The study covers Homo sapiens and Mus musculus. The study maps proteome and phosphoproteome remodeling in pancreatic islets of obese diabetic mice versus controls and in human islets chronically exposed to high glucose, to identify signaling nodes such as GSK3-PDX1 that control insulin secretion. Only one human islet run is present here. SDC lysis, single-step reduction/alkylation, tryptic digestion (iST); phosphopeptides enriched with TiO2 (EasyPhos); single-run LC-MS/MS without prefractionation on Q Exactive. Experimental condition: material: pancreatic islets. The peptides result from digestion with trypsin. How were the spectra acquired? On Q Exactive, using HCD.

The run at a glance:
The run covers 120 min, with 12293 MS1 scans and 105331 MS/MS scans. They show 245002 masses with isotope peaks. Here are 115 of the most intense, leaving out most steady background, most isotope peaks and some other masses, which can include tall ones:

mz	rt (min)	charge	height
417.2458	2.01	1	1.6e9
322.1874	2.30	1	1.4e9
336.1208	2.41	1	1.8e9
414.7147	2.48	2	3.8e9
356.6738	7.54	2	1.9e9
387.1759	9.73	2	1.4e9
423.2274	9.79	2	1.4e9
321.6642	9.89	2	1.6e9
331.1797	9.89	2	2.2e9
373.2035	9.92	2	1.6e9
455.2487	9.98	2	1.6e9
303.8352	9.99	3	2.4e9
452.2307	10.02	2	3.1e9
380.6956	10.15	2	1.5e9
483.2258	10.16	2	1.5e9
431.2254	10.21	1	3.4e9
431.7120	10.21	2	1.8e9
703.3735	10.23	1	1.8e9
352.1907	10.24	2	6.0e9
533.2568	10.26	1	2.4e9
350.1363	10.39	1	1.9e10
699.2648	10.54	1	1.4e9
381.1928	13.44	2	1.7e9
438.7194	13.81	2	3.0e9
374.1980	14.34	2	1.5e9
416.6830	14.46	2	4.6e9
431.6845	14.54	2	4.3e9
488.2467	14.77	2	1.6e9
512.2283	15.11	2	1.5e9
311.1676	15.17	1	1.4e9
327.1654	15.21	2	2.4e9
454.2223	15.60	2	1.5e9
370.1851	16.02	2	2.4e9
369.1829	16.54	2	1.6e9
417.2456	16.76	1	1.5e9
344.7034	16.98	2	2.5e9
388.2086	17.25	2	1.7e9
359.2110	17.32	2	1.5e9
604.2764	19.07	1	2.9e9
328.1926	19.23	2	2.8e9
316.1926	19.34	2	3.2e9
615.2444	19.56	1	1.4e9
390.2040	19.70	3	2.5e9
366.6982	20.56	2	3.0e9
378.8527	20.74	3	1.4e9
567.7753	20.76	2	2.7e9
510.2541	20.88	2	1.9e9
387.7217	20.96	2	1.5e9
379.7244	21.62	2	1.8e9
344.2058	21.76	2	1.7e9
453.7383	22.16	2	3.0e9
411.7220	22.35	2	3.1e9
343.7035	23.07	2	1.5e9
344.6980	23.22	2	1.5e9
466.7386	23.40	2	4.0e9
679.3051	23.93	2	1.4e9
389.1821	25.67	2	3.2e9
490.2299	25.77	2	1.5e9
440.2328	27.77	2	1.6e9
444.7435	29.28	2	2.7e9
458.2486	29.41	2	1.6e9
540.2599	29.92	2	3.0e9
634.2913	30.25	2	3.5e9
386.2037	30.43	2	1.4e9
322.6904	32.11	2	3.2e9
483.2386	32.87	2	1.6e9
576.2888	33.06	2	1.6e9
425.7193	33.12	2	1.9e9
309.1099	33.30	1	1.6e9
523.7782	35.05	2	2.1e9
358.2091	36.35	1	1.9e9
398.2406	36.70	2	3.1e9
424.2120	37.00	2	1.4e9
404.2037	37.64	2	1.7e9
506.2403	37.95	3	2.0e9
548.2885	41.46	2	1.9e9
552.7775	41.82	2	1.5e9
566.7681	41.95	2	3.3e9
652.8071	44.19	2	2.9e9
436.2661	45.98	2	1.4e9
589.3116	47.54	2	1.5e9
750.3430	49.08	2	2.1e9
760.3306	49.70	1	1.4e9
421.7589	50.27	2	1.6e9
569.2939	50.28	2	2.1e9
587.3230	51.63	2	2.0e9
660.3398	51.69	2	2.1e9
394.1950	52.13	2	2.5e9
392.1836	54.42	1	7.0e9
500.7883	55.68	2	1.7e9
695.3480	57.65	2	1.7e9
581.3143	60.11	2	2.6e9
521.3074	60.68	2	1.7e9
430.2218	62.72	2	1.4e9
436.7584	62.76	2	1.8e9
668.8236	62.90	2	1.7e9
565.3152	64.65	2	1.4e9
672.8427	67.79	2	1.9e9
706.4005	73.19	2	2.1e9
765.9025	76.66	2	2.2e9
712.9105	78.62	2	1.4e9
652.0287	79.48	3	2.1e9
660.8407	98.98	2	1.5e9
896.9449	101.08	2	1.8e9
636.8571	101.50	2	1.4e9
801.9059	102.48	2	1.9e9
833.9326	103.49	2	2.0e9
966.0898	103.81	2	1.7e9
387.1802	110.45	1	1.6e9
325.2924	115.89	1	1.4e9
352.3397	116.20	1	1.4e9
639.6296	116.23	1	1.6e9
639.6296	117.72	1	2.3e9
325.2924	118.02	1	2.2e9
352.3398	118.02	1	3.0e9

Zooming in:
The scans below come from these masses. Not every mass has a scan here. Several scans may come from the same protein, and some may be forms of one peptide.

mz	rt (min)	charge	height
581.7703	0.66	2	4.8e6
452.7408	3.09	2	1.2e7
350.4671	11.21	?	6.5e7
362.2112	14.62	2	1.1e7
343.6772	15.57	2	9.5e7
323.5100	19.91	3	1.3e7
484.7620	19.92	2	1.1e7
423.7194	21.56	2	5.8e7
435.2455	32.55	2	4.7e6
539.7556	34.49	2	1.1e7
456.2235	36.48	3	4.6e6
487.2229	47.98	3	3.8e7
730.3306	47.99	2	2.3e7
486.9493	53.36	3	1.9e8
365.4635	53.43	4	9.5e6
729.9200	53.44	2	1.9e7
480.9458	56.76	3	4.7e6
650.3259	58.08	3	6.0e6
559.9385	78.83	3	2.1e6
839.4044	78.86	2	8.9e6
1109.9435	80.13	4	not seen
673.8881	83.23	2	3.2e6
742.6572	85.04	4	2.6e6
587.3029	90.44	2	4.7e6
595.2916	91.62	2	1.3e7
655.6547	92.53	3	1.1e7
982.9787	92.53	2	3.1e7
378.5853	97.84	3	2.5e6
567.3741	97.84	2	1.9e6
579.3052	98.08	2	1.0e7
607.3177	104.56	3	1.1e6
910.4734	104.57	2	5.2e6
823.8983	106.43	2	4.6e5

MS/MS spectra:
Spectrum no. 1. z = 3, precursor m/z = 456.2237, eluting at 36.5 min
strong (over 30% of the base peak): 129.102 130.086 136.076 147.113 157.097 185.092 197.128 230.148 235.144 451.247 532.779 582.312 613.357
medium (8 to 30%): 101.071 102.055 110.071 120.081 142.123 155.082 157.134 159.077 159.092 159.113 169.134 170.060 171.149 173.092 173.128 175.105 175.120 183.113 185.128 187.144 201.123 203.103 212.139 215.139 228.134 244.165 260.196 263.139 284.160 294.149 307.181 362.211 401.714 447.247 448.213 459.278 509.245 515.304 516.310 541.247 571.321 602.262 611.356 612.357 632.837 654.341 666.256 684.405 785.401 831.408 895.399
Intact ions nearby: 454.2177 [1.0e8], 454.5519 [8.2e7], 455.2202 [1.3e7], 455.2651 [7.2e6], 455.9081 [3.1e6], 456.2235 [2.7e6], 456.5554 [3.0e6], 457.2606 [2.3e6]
Peaks accounted for: y1-H2O (129.102), y1-NH3 (130.086), y1 (147.113), immonium W (159.092), a2 (187.144), b2-H2O (197.128), b2 (215.139), y2-CH4SO (230.148), y2 (294.149), y7++ (448.213), y8-CH4SO++ (509.245), y8++ (541.247), b10-NH3++ (602.262), y5 (666.256), y7-CH4SO (831.408), y7 (895.399)
Sequence: LTAWTKPDC[Carbamidomethyl]M[Oxidation]K [high]
From: Serpin B9 (SERPINB9, P50453)

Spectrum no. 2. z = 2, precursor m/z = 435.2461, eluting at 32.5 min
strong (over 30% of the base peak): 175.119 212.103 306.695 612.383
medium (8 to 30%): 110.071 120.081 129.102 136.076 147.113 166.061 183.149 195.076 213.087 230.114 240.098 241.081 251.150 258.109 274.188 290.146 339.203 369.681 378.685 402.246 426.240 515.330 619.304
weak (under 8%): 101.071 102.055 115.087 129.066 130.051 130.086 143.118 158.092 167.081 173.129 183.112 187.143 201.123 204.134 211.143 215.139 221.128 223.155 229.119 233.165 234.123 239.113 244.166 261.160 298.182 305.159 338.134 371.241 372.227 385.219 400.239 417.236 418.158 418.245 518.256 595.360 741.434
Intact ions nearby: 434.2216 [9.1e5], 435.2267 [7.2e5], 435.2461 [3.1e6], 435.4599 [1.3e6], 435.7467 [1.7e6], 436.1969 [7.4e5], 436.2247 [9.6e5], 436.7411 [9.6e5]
Peaks accounted for: a1 (101.071), immonium E (102.055), y1-NH3 (158.092), y1 (175.119), PL-CO internal (183.149), PL internal (211.143), a2 (230.114), b2-H2O (240.098), b2-NH3 (241.081), b2 (258.109), y2 (274.188), y5-NH3++ (298.182), y5++ (306.695), b3-NH3 (338.134), PLQ internal (339.203), y3-NH3 (385.219), y3 (402.246), precursor-H2O++ (426.240), y4 (515.330), y5-NH3 (595.360), y5 (612.383)
Sequence: QEPLQVR [high]
From: Proton-coupled zinc antiporter SLC30A9, mitochondrial (SLC30A9, Q6PML9)

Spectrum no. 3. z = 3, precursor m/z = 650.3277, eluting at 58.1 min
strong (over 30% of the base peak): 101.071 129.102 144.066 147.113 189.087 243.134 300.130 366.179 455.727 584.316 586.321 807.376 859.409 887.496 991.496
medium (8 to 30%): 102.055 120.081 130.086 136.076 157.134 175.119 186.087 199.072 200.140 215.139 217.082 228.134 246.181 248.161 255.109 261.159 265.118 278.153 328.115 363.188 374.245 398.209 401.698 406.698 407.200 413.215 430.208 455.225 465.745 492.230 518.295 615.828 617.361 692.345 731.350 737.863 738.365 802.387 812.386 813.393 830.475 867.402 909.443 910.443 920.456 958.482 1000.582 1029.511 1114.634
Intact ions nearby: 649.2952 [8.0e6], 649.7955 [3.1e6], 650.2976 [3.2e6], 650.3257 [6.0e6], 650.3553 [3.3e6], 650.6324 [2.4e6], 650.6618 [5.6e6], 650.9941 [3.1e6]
Peaks accounted for: immonium E (102.055), b2-NH3++ (120.081), y1-H2O (129.102), y1-NH3 (130.086), y1 (147.113), AGV internal (228.134), y2 (248.161), y3 (363.188), b7++ (366.179), b8++ (401.698), b9++ (430.208), y4 (492.230), b6 (584.316), y6 (692.345), b7 (731.350), b8 (802.387), y7 (807.376), b9 (859.409), y8 (920.456), b10 (958.482), y9 (991.496), b11 (1029.511)
Sequence: VRGDVGM[Oxidation]AGVAIDTVEDTK [high]
From: Methylmalonyl-CoA mutase, mitochondrial (MMUT, P22033)

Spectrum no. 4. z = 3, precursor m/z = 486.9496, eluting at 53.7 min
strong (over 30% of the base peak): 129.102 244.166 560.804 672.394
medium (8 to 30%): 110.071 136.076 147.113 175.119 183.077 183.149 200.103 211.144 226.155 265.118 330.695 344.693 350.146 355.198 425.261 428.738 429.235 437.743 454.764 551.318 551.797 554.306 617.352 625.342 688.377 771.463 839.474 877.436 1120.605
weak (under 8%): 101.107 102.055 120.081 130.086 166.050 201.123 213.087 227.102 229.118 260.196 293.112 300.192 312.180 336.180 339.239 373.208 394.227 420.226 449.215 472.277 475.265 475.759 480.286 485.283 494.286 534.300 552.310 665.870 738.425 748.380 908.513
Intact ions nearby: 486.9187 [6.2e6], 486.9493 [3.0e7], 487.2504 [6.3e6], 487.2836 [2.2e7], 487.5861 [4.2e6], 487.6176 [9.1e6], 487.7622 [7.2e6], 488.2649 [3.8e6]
Peaks accounted for: a1 (101.107), immonium E (102.055), immonium H (110.071), y1-H2O (129.102), y1-NH3 (130.086), y1 (147.113), PL-CO internal (183.149), SI internal (201.123), PL internal (211.144), PD internal (213.087), b2 (226.155), EP internal (227.102), VE internal (229.118), y2 (244.166), VSI internal (300.192), b6-NH3++ (336.180), b3 (339.239), b6++ (344.693), PDH internal (350.146), y3-H2O (355.198), y3 (373.208), b7++ (394.227), b8-H2O++ (428.738), SIVE internal (429.235), b8++ (437.743), PDHV internal (449.215), y8++ (454.764), y4 (472.277), b9-H2O++ (485.283), b9++ (494.286), b5 (551.318), y10-H2O++ (551.797), y10++ (560.804), y11++ (617.352), y12++ (665.870), y6 (672.394), b6 (688.377), y7 (771.463), y8 (908.513), y10 (1120.605)
Sequence: KPLPDHVSIVEPK [high]
From: Small ribosomal subunit protein uS3 (RPS3, P23396)

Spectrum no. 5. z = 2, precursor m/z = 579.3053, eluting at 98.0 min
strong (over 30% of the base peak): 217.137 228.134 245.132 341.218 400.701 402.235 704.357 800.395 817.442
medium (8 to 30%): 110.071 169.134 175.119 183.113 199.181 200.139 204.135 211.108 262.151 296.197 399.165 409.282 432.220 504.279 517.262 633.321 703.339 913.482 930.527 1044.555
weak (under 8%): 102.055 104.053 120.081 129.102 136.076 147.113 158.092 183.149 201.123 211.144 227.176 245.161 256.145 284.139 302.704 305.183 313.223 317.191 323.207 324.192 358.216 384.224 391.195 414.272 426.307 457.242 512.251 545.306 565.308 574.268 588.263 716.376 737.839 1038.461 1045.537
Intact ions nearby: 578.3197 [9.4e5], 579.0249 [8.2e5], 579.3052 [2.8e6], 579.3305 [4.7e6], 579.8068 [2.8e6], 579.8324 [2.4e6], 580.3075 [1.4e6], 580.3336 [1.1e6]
Peaks accounted for: immonium M (104.053), y1-H2O (129.102), y1 (147.113), y2 (204.135), a2 (217.137), b2 (245.132), y3 (305.183), b3 (358.216), y4-H2O (384.224), PWD internal (399.165), y7++ (400.701), y4 (402.235), y8++ (457.242), LPWD internal (512.251), y5 (517.262), y6 (703.339), y7 (800.395), y8 (913.482)
Sequence: IMLPWDPTGK [high]
From: Small ribosomal subunit protein uS3 (RPS3, P23396)

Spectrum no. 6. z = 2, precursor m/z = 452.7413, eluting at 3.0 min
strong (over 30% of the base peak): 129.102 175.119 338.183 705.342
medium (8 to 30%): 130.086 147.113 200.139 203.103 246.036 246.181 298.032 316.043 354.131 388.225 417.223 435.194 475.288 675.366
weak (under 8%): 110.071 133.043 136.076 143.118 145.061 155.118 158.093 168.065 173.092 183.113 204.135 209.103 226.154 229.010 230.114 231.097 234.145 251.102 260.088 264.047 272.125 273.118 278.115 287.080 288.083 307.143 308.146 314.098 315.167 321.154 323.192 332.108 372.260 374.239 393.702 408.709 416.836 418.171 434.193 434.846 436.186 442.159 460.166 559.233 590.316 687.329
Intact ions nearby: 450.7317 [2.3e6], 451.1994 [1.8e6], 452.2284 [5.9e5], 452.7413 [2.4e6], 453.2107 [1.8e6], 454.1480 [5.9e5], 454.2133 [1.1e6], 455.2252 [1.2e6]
Peaks accounted for: y1-H2O (129.102), y1-NH3 (130.086), y1 (147.113), b2-NH3 (183.113), b2 (200.139), y2 (246.181), DDT-H2O internal (314.098), b3 (315.167), DDT internal (332.108), y3 (374.239), y7-NH3++ (408.709), y7++ (417.223), DDTQ internal (460.166), y4 (475.288), y5 (590.316), y6-H2O (687.329), y6 (705.342)
Sequence: AKDDTQVK [high]
From: UDP-glucose:glycoprotein glucosyltransferase 1 (UGGT1, Q9NYU2)

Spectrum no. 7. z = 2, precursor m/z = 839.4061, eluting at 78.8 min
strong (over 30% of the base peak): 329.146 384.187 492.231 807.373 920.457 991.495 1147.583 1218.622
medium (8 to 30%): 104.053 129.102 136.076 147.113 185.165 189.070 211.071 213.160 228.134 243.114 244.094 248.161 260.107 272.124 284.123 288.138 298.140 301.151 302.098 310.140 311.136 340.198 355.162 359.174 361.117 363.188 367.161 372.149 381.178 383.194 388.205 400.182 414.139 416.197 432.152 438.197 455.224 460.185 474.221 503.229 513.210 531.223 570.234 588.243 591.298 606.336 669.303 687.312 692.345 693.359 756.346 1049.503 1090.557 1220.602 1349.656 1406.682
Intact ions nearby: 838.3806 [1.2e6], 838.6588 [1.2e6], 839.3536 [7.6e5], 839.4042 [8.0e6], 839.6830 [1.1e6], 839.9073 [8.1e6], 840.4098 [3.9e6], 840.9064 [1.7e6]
Compared with scan 3, the neutral mass is about 271.16 Da lighter. Recurring here: scan 3's y1, y2, y3, y4, y6, y7, y8 and y9. Shifted by that mass: scan 3's b7 to 460.185 (b5 here), b8 to 531.223 (b6 here), b9 to 588.243 (b7 here), b10 to 687.312 (b8 here).
Peaks accounted for: immonium M (104.053), y1-H2O (129.102), y1 (147.113), GM internal (189.070), AGV internal (228.134), y2 (248.161), GMA internal (260.107), b3 (272.124), VGM internal (288.138), a4 (301.151), b4-H2O (311.136), b4 (329.146), VGMA internal (359.174), y3 (363.188), b5 (460.185), y4-H2O (474.221), y4 (492.231), a6 (503.229), b6-H2O (513.210), b6 (531.223), b7-H2O (570.234), b7 (588.243), y5 (591.298), b8-H2O (669.303), b8 (687.312), y6 (692.345), y7 (807.373), y8 (920.457), y9 (991.495), y10 (1090.557), y11 (1147.583), y12 (1218.622), y13 (1349.656), y14 (1406.682)
Sequence: GDVGMAGVAIDTVEDTK [high]
From: Methylmalonyl-CoA mutase, mitochondrial (MMUT, P22033)

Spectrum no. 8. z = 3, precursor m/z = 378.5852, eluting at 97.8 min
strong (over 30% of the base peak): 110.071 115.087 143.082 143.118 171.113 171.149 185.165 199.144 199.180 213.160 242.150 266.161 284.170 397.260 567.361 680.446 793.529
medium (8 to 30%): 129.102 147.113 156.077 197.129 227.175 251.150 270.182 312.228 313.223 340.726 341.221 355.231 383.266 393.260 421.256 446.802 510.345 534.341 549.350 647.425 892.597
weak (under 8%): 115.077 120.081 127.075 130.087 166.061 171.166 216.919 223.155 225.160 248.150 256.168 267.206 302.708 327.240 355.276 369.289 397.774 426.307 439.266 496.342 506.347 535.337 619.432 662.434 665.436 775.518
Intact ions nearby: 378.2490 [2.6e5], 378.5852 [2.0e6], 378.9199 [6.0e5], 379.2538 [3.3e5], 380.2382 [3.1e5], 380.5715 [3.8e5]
Peaks accounted for: immonium H (110.071), a2 (115.087), y1-H2O (129.102), y1-NH3 (130.087), b2 (143.082), AV-CO internal (143.118), y1 (147.113), AV internal (171.113), VV-CO internal (171.149), VL-CO internal (185.165), VV internal (199.144), LI-CO internal (199.180), VL internal (213.160), LH-CO internal (223.155), LI internal (227.175), b3 (242.150), LH internal (251.150), y2-H2O (266.161), AVV internal (270.182), y2 (284.170), VVL internal (312.228), a4 (313.223), y6++ (340.726), b4 (341.221), AVVL internal (383.266), y3 (397.260), GLLH internal (421.256), y8++ (446.802), y9++ (496.342), y4 (510.345), y5 (567.361), y6 (680.446), y7 (793.529), y8 (892.597)
Sequence: AAVVLIGLLHK [high]
From: RAP1 GTPase activating protein 2 (Rap1gap2, A0A140LI95, Mus musculus)

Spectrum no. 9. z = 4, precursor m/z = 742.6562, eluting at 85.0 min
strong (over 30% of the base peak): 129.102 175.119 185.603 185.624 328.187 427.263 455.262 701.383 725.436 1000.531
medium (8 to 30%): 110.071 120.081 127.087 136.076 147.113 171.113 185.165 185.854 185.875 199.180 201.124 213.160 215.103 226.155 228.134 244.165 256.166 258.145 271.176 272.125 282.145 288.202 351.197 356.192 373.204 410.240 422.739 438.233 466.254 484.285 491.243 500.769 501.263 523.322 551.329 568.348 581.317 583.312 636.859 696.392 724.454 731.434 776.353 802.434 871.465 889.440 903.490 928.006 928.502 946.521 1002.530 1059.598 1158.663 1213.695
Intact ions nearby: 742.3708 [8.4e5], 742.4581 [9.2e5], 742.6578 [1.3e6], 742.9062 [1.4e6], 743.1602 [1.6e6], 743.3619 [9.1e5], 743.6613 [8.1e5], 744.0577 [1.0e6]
Relative to scan 4, this peptide measures about 1508.77 Da heavier. Shared peaks include scan 4's b2, b5 and y1.
Peaks accounted for: immonium H (110.071), y1-H2O (129.102), y1 (147.113), b2 (226.155), y2-NH3 (258.145), y6++ (351.197), b6++ (373.204), b7++ (422.739), b8++ (466.254), y4 (491.243), y9++ (500.769), a5 (523.322), b5 (551.329), b15+++ (581.317), PKDEI internal (583.312), b11++ (636.859), PKDEIL internal (696.392), y6 (701.383), y7 (802.434), b15++ (871.465), y8 (903.490), b16++ (928.006), b16++ isotope (928.502), y9 (1000.531)
Sequence: KPLPDH[Carbamidomethyl]VSIVEPKDEILPTTPISEQK [medium]
From: Small ribosomal subunit protein uS3 (RPS3, P23396), if the peptide is right

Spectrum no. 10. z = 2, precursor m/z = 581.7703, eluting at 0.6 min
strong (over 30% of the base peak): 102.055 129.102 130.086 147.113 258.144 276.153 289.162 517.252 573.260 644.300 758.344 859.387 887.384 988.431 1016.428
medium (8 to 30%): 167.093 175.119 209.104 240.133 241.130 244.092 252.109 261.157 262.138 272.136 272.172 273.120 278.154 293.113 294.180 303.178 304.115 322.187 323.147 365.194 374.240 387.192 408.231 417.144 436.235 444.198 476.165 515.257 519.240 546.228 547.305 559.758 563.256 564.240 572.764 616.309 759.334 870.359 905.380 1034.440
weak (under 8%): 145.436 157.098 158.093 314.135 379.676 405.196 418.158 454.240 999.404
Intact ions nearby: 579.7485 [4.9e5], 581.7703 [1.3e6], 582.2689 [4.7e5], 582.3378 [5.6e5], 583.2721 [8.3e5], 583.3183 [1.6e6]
Peaks accounted for: immonium E (102.055), y1-H2O (129.102), y1-NH3 (130.086), y1 (147.113), b2-NH3 (241.130), EN internal (244.092), y2-H2O (258.144), y2 (276.153), b5-NH3++ (314.135), b6++ (379.676), y3 (405.196), b7++ (444.198), b4 (515.257), y4 (519.240), precursor-H2O++ (572.764), precursor-NH3++ (573.260), b5 (644.300), b6 (758.344), a7 (859.387), b7-NH3 (870.359), b7 (887.384), y7 (905.380), a8 (988.431), b8-NH3 (999.404), b8 (1016.428)
Sequence: TREQENEEK [high]
From: Protein phosphatase 1 regulatory subunit 12A (PPP1R12A, O14974)

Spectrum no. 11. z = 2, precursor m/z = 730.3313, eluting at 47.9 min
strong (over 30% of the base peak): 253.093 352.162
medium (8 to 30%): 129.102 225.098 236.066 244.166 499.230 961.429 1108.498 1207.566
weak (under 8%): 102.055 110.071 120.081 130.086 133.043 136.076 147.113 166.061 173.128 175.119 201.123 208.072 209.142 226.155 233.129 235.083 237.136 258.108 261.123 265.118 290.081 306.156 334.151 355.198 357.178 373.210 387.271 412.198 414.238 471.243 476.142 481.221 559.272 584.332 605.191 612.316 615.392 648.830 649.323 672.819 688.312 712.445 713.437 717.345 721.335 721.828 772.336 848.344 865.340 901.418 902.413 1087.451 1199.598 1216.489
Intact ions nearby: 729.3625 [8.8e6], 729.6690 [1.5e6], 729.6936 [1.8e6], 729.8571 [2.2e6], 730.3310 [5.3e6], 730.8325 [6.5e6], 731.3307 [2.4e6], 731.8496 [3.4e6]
Peaks accounted for: immonium E (102.055), immonium H (110.071), immonium F (120.081), y1-H2O (129.102), y1-NH3 (130.086), immonium C(cam) (133.043), y1 (147.113), HV-CO internal (209.142), a2 (225.098), y2-H2O (226.155), b2-H2O (235.083), HV internal (237.136), y2 (244.166), b2 (253.093), C[Carbamidomethyl]E internal (290.081), b3-H2O (334.151), b3 (352.162), y3-H2O (355.198), y3 (373.210), C[Carbamidomethyl]EGE internal (476.142), y8++ (481.221), b4 (499.230), y5 (559.272), b5 (612.316), y11++ (672.819), y6 (688.312), y7 (848.344), y8 (961.429), b9 (1087.451), y9 (1108.498), y10 (1207.566), b10 (1216.489)
Sequence: DHVFLC[Carbamidomethyl]EGEEPK [high]
From: Jupiter microtubule associated homolog 2 (JPT2, Q9H910)

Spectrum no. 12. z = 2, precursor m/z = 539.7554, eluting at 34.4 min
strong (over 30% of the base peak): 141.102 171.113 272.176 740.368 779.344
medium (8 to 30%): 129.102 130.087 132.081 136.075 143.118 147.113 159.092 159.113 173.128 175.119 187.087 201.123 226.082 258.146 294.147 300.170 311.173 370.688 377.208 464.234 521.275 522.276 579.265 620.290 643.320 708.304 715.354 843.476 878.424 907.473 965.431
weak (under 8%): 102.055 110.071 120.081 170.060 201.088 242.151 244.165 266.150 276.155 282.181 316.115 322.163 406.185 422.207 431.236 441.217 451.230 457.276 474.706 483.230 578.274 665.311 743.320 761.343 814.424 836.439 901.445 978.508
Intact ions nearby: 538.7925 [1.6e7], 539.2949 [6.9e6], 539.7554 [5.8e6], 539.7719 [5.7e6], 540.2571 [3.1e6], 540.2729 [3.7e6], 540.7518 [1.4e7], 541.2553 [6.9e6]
Peaks accounted for: immonium E (102.055), y1-H2O (129.102), y1-NH3 (130.087), y1 (147.113), immonium W (159.092), y2-H2O (258.146), a2 (272.176), y2 (276.155), b2 (300.170), AED internal (316.115), y3 (377.208), y4 (464.234), y8-NH3++ (474.706), y5 (579.265), y6 (708.304), y7-H2O (761.343), y7 (779.344), y8 (965.431)
Sequence: LWAEDSTEK [high]
From: Protein phosphatase 1 regulatory subunit 12A (PPP1R12A, O14974)
Apparently also in the isolation window: LSVNSHFM[Oxidation]K/2 at m/z 539.77, with b2 (201.123), y2 (294.147), y3 (441.217), y4 (578.274), y5 (665.311), y7 (878.424)

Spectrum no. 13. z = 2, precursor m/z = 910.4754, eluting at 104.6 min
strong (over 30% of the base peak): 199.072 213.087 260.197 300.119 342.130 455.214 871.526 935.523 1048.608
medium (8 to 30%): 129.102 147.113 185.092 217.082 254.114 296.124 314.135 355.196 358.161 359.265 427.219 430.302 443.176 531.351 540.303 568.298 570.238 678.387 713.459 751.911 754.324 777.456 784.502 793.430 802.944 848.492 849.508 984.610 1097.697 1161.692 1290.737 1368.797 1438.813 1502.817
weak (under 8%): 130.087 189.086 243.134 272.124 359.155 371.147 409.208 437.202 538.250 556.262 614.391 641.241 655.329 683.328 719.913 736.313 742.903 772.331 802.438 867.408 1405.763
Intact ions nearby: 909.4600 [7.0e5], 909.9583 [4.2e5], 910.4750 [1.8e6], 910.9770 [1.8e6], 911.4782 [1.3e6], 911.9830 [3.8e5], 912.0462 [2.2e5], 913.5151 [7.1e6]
Peaks accounted for: y1-H2O (129.102), y1-NH3 (130.087), y1 (147.113), PD-CO internal (185.092), a2 (189.086), b2-H2O (199.072), PD internal (213.087), b2 (217.082), EL internal (243.134), y2 (260.197), TPD-H2O internal (296.124), b3-H2O (300.119), TPD internal (314.135), PDE internal (342.130), DEL internal (358.161), y3 (359.265), y4 (430.302), TPDE internal (443.176), PDEL internal (455.214), y5 (531.351), PDELL internal (568.298), y6-CH4SO (614.391), b6-H2O (641.241), PDELLS internal (655.329), y6 (678.387), y7-CH4SO (713.459), y14-CH4SO++ (719.913), y14-H2O++ (742.903), y14++ (751.911), b7-H2O (754.324), b7 (772.331), y7 (777.456), y15-H2O++ (793.430), y15++ (802.438), y15++ isotope (802.944), y8 (848.492), b8-H2O (867.408), y9-CH4SO (871.526), y9 (935.523), y10-CH4SO (984.610), y10 (1048.608), y11-CH4SO (1097.697), y11 (1161.692), y12 (1290.737), y13 (1405.763), y14-CH4SO (1438.813), y14 (1502.817)
Sequence: DTTPDELLSAVM[Oxidation]TAVLK [high]
From: 3-ketoacyl-CoA thiolase, peroxisomal (ACAA1, P09110)

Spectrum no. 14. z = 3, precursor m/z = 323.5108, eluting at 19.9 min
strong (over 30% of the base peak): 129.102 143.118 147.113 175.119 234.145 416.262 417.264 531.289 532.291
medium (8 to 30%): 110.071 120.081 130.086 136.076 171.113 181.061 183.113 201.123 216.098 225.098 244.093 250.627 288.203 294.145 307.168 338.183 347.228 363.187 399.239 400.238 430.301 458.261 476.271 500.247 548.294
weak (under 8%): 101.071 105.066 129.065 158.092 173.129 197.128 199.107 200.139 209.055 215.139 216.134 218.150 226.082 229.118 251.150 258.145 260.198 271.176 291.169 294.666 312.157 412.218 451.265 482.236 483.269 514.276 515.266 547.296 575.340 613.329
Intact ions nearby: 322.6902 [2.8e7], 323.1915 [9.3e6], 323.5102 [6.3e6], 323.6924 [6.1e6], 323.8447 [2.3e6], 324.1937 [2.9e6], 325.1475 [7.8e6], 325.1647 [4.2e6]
Peaks accounted for: a1 (101.071), immonium H (110.071), y1-H2O (129.102), y1-NH3 (130.086), y1 (147.113), b2-H2O (225.098), b2-NH3 (226.082), y4++ (250.627), y2-H2O (258.145), b5-H2O++ (294.666), y5++ (307.168), b3-H2O (338.183), y3 (363.187), y7-NH3++ (412.218), b4-H2O (451.265), y4-H2O (482.236), y4 (500.247), y5 (613.329)
Sequence: QNLLHSEK [high]
From: Protein phosphatase 1 regulatory subunit 12A (PPP1R12A, O14974)

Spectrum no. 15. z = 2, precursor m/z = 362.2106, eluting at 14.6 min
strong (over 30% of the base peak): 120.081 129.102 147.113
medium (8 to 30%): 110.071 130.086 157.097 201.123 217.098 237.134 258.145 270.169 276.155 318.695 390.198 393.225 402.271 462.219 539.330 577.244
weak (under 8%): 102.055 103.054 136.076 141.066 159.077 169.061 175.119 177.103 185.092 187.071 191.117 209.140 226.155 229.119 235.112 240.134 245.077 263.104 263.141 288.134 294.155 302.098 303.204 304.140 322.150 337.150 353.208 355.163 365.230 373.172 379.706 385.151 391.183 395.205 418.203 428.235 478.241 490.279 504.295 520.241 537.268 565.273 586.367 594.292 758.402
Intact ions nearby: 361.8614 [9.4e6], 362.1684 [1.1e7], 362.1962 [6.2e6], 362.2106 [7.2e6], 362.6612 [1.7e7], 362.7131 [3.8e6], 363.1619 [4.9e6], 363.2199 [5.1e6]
Peaks accounted for: immonium H (110.071), y1-H2O (129.102), y1-NH3 (130.086), y1 (147.113), a2 (157.097), b2 (185.092), y5++ (270.169), a3 (294.155), y3 (303.204), b3-H2O (304.140), y6++ (318.695), b3 (322.150), precursor-H2O++ (353.208), HVGV internal (393.225), y4 (402.271), b5 (478.241), PHVGV internal (490.279), y5 (539.330)
Sequence: SPHVGVK [high]
From: Progranulin (GRN, P28799)

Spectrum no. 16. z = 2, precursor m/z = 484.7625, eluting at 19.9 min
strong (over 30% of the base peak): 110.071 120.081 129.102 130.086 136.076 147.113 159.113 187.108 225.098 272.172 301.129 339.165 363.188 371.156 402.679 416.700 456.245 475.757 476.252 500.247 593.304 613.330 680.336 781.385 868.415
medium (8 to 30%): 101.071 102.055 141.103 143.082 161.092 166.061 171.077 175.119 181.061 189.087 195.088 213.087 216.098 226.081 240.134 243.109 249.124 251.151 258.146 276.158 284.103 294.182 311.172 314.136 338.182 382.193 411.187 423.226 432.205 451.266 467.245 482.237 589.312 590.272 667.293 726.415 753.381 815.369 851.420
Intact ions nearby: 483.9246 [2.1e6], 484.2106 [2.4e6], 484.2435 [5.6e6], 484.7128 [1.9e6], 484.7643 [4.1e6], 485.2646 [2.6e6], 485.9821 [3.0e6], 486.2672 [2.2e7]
The same neutral mass as scan 14, in a different charge state and at about the same time. The peaks in common include that scan's y1, y3, y4 and y5.
Peaks accounted for: a1 (101.071), immonium E (102.055), immonium H (110.071), y1-H2O (129.102), y1-NH3 (130.086), y1 (147.113), b2-H2O (225.098), b2-NH3 (226.081), b2 (243.109), y2-H2O (258.146), y2 (276.158), b3-H2O (338.182), b3-NH3 (339.165), y3 (363.188), b4-H2O (451.266), precursor-H2O++ (475.757), precursor-NH3++ (476.252), y4-H2O (482.237), y4 (500.247), b5-NH3 (589.312), y5 (613.330), y6 (726.415)
Sequence: QNLLHSEK [high]
From: Protein phosphatase 1 regulatory subunit 12A (PPP1R12A, O14974)

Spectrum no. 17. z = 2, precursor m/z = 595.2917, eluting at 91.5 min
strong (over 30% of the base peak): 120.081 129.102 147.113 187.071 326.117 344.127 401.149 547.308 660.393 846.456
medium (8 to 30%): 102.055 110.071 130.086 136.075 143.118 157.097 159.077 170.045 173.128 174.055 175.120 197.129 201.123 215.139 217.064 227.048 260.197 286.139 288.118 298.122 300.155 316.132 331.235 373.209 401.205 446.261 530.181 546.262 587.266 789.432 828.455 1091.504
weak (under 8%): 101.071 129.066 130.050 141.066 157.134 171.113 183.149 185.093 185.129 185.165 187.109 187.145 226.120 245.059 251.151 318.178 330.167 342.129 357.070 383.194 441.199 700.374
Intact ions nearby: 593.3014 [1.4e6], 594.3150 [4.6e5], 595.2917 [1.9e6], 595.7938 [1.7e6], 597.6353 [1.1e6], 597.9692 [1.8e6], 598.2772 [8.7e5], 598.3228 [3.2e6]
Peaks accounted for: immonium E (102.055), y1-H2O (129.102), y1-NH3 (130.086), y1 (147.113), VG internal (157.097), AL-CO internal (157.134), GE-CO internal (159.077), TV-CO internal (173.128), AL internal (185.129), GE internal (187.071), IT-CO internal (187.145), IT-H2O internal (197.129), TV internal (201.123), IT internal (215.139), a2 (217.064), b2-H2O (227.048), b2 (245.059), y2 (260.197), VGE internal (286.139), TDA internal (288.118), GEI internal (300.155), a3 (316.132), b3-H2O (326.117), ITD internal (330.167), y3 (331.235), b3 (344.127), b4 (401.149), GEIT internal (401.205), y4 (446.261), y5 (547.308), y6 (660.393), y7 (789.432), y8 (846.456)
Sequence: C[Pyro-carbamidomethyl]TVGEITDALK [medium]
From: Methylmalonyl-CoA mutase, mitochondrial (MMUT, P22033), if the peptide is right

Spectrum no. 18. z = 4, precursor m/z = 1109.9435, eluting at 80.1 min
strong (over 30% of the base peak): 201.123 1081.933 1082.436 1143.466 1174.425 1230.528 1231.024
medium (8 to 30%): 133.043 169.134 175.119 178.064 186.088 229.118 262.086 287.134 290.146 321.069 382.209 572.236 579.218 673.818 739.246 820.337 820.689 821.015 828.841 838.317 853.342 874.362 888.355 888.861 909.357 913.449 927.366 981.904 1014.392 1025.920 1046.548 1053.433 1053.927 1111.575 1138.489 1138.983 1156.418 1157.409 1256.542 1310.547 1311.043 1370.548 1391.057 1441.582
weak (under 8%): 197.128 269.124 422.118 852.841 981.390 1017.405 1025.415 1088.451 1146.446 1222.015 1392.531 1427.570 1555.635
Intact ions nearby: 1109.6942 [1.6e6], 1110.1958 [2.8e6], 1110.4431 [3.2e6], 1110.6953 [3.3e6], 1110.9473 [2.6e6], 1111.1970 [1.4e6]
Peaks accounted for: immonium C(cam) (133.043), PV-CO internal (169.134), y1 (175.119), GQ internal (186.088), PV internal (197.128), a2 (201.123), b2 (229.118), TC[Carbamidomethyl] internal (262.086), GQT-H2O internal (269.124), GQT internal (287.134), y2 (290.146), C[Carbamidomethyl]C[Carbamidomethyl] internal (321.069), PVGQ internal (382.209), TC[Carbamidomethyl]C[Carbamidomethyl] internal (422.118), y9++ (572.236), y4 (579.218), y5 (739.246), b15-NH3++ (820.337), y21+++ (821.015), b15++ (828.841), y6 (838.317), y13++ (853.342), y22+++ (874.362), y14++ (888.861), y7 (909.357), b8 (927.366), y15++ (981.904), b9 (1014.392), y16++ (1025.415), y16++ isotope (1025.920), y17++ (1053.927), y18++ (1082.436), y28+++ (1088.451), y19++ (1138.983), y9 (1143.466), b10-H2O (1156.418), b10-NH3 (1157.409), b10 (1174.425), y21-H2O++ (1222.015), y21++ (1231.024), y10 (1256.542), y22++ (1311.043), b12 (1370.548), y23++ (1391.057), b13 (1427.570), y24++ (1441.582), b14 (1555.635)
Sequence: DIGC[Carbamidomethyl]DQHTSC[Carbamidomethyl]PVGQTC[Carbamidomethyl]C[Carbamidomethyl]PSLGGSWAC[Carbamidomethyl]C[Carbamidomethyl]Q[Deamidated]LPHAVC[Carbamidomethyl]C[Carbamidomethyl]EDR [low] / DIGC[Carbamidomethyl]DQHTSC[Carbamidomethyl]PVGQTC[Carbamidomethyl]C[Carbamidomethyl]PSLGGSWAC[Carbamidomethyl]C[Carbamidomethyl]QLPHAVC[Carbamidomethyl]C[Carbamidomethyl]EDR isolated at M+1 [very low]
From: Progranulin (GRN, P28799), if the peptide is right

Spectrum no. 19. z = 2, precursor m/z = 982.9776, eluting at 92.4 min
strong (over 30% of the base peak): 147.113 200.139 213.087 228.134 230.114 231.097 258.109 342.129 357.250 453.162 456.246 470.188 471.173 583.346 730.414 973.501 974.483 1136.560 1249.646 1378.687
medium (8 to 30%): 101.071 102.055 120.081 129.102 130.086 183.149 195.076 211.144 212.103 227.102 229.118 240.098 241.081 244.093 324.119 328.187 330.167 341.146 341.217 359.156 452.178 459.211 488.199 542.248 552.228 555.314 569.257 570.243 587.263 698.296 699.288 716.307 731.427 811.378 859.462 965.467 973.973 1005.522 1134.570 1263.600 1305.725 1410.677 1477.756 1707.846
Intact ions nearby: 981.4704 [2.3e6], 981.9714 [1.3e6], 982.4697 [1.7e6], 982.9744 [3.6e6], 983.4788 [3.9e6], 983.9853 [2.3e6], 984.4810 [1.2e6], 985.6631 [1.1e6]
Peaks accounted for: a1 (101.071), immonium E (102.055), immonium F (120.081), y1-H2O (129.102), y1-NH3 (130.086), y1 (147.113), PI-CO internal (183.149), PI internal (211.144), ET-H2O internal (213.087), PE internal (227.102), EV internal (229.118), a2 (230.114), ET internal (231.097), b2-H2O (240.098), b2-NH3 (241.081), NE internal (244.093), b2 (258.109), TEV internal (330.167), b3-H2O (341.146), b3-NH3 (342.129), y3 (357.250), b3 (359.156), ETEV internal (459.211), b4-H2O (470.188), b4-NH3 (471.173), b4 (488.199), b5-H2O (569.257), b5-NH3 (570.243), y5 (583.346), b5 (587.263), b6-H2O (698.296), b6-NH3 (699.288), b6 (716.307), y6 (730.414), b7-H2O (811.378), y7 (859.462), y8 (973.501), precursor-H2O++ (973.973), precursor-H2O++ isotope (974.483), y9 (1136.560), y10 (1249.646), y11 (1378.687), y12 (1477.756), y14 (1707.846)
Sequence: QETEVELYNEFPEPIK [high]
From: Ras-related protein Rab-7a (RAB7A, P51149)

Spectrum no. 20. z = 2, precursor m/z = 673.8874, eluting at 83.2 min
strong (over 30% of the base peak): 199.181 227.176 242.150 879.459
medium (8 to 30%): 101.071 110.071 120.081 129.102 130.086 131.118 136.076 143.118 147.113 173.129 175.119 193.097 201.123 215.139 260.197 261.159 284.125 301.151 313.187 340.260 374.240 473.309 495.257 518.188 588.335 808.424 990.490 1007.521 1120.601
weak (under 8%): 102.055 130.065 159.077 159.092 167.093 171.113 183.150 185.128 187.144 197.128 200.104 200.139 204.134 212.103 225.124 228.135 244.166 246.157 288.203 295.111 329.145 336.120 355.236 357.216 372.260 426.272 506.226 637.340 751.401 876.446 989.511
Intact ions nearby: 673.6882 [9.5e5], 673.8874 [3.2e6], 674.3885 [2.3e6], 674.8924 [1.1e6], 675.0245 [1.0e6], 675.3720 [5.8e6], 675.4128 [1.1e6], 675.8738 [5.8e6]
Peaks accounted for: immonium Q (101.071), y1-H2O (129.102), y1-NH3 (130.086), immonium Y (136.076), y1 (147.113), a2 (199.181), QA internal (200.104), NI-CO internal (200.139), b2 (227.176), NI internal (228.135), IQ internal (242.150), y2 (260.197), IQA internal (313.187), DVN internal (329.145), GYD internal (336.120), b3 (340.260), LIQ internal (355.236), y3-NH3 (357.216), y3 (374.240), LIQA internal (426.272), y4 (473.309), y9-H2O++ (495.257), y5 (588.335), y6 (751.401), y7 (808.424), y8 (879.459), y9-H2O (989.511), y9-NH3 (990.490), y9 (1007.521), y10 (1120.601)
Sequence: LLIQAGYDVNIK [high]
From: Protein phosphatase 1 regulatory subunit 12A (PPP1R12A, O14974)

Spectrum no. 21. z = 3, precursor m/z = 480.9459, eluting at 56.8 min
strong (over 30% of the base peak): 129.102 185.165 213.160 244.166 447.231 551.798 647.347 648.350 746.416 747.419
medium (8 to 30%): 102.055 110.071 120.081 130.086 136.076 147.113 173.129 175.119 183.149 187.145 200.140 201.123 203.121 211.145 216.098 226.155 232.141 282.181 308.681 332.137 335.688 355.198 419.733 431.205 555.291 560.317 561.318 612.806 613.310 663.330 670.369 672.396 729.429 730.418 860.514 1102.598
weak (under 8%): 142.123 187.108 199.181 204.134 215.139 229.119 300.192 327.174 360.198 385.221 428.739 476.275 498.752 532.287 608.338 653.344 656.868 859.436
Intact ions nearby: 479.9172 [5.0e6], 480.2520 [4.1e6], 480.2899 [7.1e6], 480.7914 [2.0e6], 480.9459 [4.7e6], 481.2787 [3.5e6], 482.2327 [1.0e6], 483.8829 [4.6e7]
Relative to scan 4, the neutral mass is about 18.01 Da lighter. The peaks in common include scan 4's b2, y1, y2 and y6. Moved by the same mass, divided by the ion's charge: that scan's b6 to 670.369, b6++ to 335.688, b7++ to 385.221, b8++ to 428.739, y10 to 1102.598.
Peaks accounted for: immonium E (102.055), immonium H (110.071), y1-H2O (129.102), y1-NH3 (130.086), y1 (147.113), y3++ (187.108), b2 (226.155), y2 (244.166), VSI-H2O internal (282.181), VSI internal (300.192), b6-NH3++ (327.174), PD[Dehydrated]H internal (332.137), b6++ (335.688), y3-H2O (355.198), b7++ (385.221), b8-H2O++ (419.733), b8++ (428.739), PD[Dehydrated]HV internal (431.205), b9-H2O++ (476.275), y10++ (551.798), y11++ (608.338), y12-NH3++ (648.350), b6-NH3 (653.344), y12++ (656.868), b6 (670.369), y6 (672.396), y10 (1102.598)
Sequence: KPLPD[Dehydrated]HVSIVEPK [fairly high]
From: Small ribosomal subunit protein uS3 (RPS3, P23396)

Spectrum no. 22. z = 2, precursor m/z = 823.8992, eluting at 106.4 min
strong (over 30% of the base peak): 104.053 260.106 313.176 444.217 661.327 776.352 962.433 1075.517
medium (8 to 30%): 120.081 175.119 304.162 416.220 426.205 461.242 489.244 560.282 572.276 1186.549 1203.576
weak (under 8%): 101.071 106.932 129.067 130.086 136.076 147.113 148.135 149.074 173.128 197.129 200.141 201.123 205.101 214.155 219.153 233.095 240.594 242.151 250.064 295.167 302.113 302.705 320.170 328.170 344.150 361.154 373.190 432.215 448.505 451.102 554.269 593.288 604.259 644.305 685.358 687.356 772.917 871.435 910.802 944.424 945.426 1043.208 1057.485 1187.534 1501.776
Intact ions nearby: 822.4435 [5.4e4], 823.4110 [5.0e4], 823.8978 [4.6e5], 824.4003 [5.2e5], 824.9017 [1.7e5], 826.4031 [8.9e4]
Peaks accounted for: none made
Sequence: none found

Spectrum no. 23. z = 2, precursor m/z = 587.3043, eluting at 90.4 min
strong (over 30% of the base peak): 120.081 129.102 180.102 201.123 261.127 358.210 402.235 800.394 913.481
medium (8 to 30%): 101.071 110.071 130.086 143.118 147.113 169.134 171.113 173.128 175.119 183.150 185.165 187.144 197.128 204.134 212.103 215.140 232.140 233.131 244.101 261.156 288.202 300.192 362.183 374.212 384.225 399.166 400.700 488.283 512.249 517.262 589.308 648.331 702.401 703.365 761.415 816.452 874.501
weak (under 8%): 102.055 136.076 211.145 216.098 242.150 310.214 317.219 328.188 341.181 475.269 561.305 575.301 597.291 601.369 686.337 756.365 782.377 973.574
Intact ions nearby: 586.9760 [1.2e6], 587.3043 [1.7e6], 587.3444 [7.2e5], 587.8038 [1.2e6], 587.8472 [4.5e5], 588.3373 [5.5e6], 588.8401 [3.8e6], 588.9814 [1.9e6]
Against scan 5, this peptide measures about 16.00 Da heavier. Recurring here: scan 5's y1, y2, y4, y5, y7, y7++ and y8. Shifted by that mass: scan 5's b2 to 261.127, b3 to 374.212.
Peaks accounted for: y1-H2O (129.102), y1-NH3 (130.086), y1 (147.113), b2-CH4SO (197.128), y2 (204.134), a2 (233.131), b2 (261.127), b3-CH4SO (310.214), b3 (374.212), y4-H2O (384.225), PWD internal (399.166), y7++ (400.700), y4 (402.235), LPWD internal (512.249), y5 (517.262), y7-H2O (782.377), y7 (800.394), y8 (913.481)
Sequence: IM[Oxidation]LPWDPTGK [high]
From: Small ribosomal subunit protein uS3 (RPS3, P23396)

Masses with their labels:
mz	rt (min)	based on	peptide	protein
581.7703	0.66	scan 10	TREQENEEK	PPP1R12A
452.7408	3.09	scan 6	AKDDTQVK	UGGT1
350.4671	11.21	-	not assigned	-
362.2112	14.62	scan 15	SPHVGVK	GRN
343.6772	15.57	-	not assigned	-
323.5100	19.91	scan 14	QNLLHSEK	PPP1R12A
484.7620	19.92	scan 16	QNLLHSEK	PPP1R12A
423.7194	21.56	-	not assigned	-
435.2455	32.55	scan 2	QEPLQVR	SLC30A9
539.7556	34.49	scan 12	LWAEDSTEK	PPP1R12A
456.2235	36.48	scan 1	LTAWTKPDC[Carbamidomethyl]M[Oxidation]K	SERPINB9
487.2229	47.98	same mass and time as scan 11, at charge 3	DHVFLC[Carbamidomethyl]EGEEPK	JPT2
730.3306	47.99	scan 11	DHVFLC[Carbamidomethyl]EGEEPK	JPT2
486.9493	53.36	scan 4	KPLPDHVSIVEPK	RPS3
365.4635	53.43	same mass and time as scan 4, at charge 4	KPLPDHVSIVEPK	RPS3
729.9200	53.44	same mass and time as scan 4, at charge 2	KPLPDHVSIVEPK	RPS3
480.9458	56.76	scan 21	KPLPD[Dehydrated]HVSIVEPK	RPS3
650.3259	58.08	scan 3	VRGDVGM[Oxidation]AGVAIDTVEDTK	MMUT
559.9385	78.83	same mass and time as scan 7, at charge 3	GDVGMAGVAIDTVEDTK	MMUT
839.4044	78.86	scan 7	GDVGMAGVAIDTVEDTK	MMUT
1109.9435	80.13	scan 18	DIGC[Carbamidomethyl]DQHTSC[Carbamidomethyl]PVGQTC[Carbamidomethyl]C[Carbamidomethyl]PSLGGSWAC[Carbamidomethyl]C[Carbamidomethyl]Q[Deamidated]LPHAVC[Carbamidomethyl]C[Carbamidomethyl]EDR (uncertain)	GRN, if the peptide is right
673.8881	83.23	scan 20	LLIQAGYDVNIK	PPP1R12A
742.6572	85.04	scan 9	KPLPDH[Carbamidomethyl]VSIVEPKDEILPTTPISEQK (uncertain)	RPS3, if the peptide is right
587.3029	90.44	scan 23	IM[Oxidation]LPWDPTGK	RPS3
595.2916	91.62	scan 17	C[Pyro-carbamidomethyl]TVGEITDALK (uncertain)	MMUT, if the peptide is right
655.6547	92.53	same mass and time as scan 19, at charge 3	QETEVELYNEFPEPIK	RAB7A
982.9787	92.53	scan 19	QETEVELYNEFPEPIK	RAB7A
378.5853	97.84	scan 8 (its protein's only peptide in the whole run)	AAVVLIGLLHK	Rap1gap2 (rests on one peptide)
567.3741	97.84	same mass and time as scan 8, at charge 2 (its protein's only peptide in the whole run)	AAVVLIGLLHK	Rap1gap2 (rests on one peptide)
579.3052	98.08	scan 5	IMLPWDPTGK	RPS3
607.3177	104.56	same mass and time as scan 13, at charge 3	DTTPDELLSAVM[Oxidation]TAVLK	ACAA1
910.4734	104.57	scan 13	DTTPDELLSAVM[Oxidation]TAVLK	ACAA1
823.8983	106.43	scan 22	not assigned	-

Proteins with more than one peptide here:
- Scans 3 and 7: 2 peptides of Methylmalonyl-CoA mutase, mitochondrial (MMUT, P22033). These scans cover residues 153-171 of its 750 residues. Scan 17 may belong here too.
- Scans 4, 5, 21 and 23: 2 peptides of Small ribosomal subunit protein uS3 (RPS3, P23396). These scans cover residues 188-197 and 202-214 of its 243 residues. Scan 9 may belong here too.
- Scans 10, 12, 14, 16 and 20: 4 peptides of Protein phosphatase 1 regulatory subunit 12A (PPP1R12A, O14974). These scans cover residues 217-228, 287-294, 613-621 and 719-727 of its 1030 residues.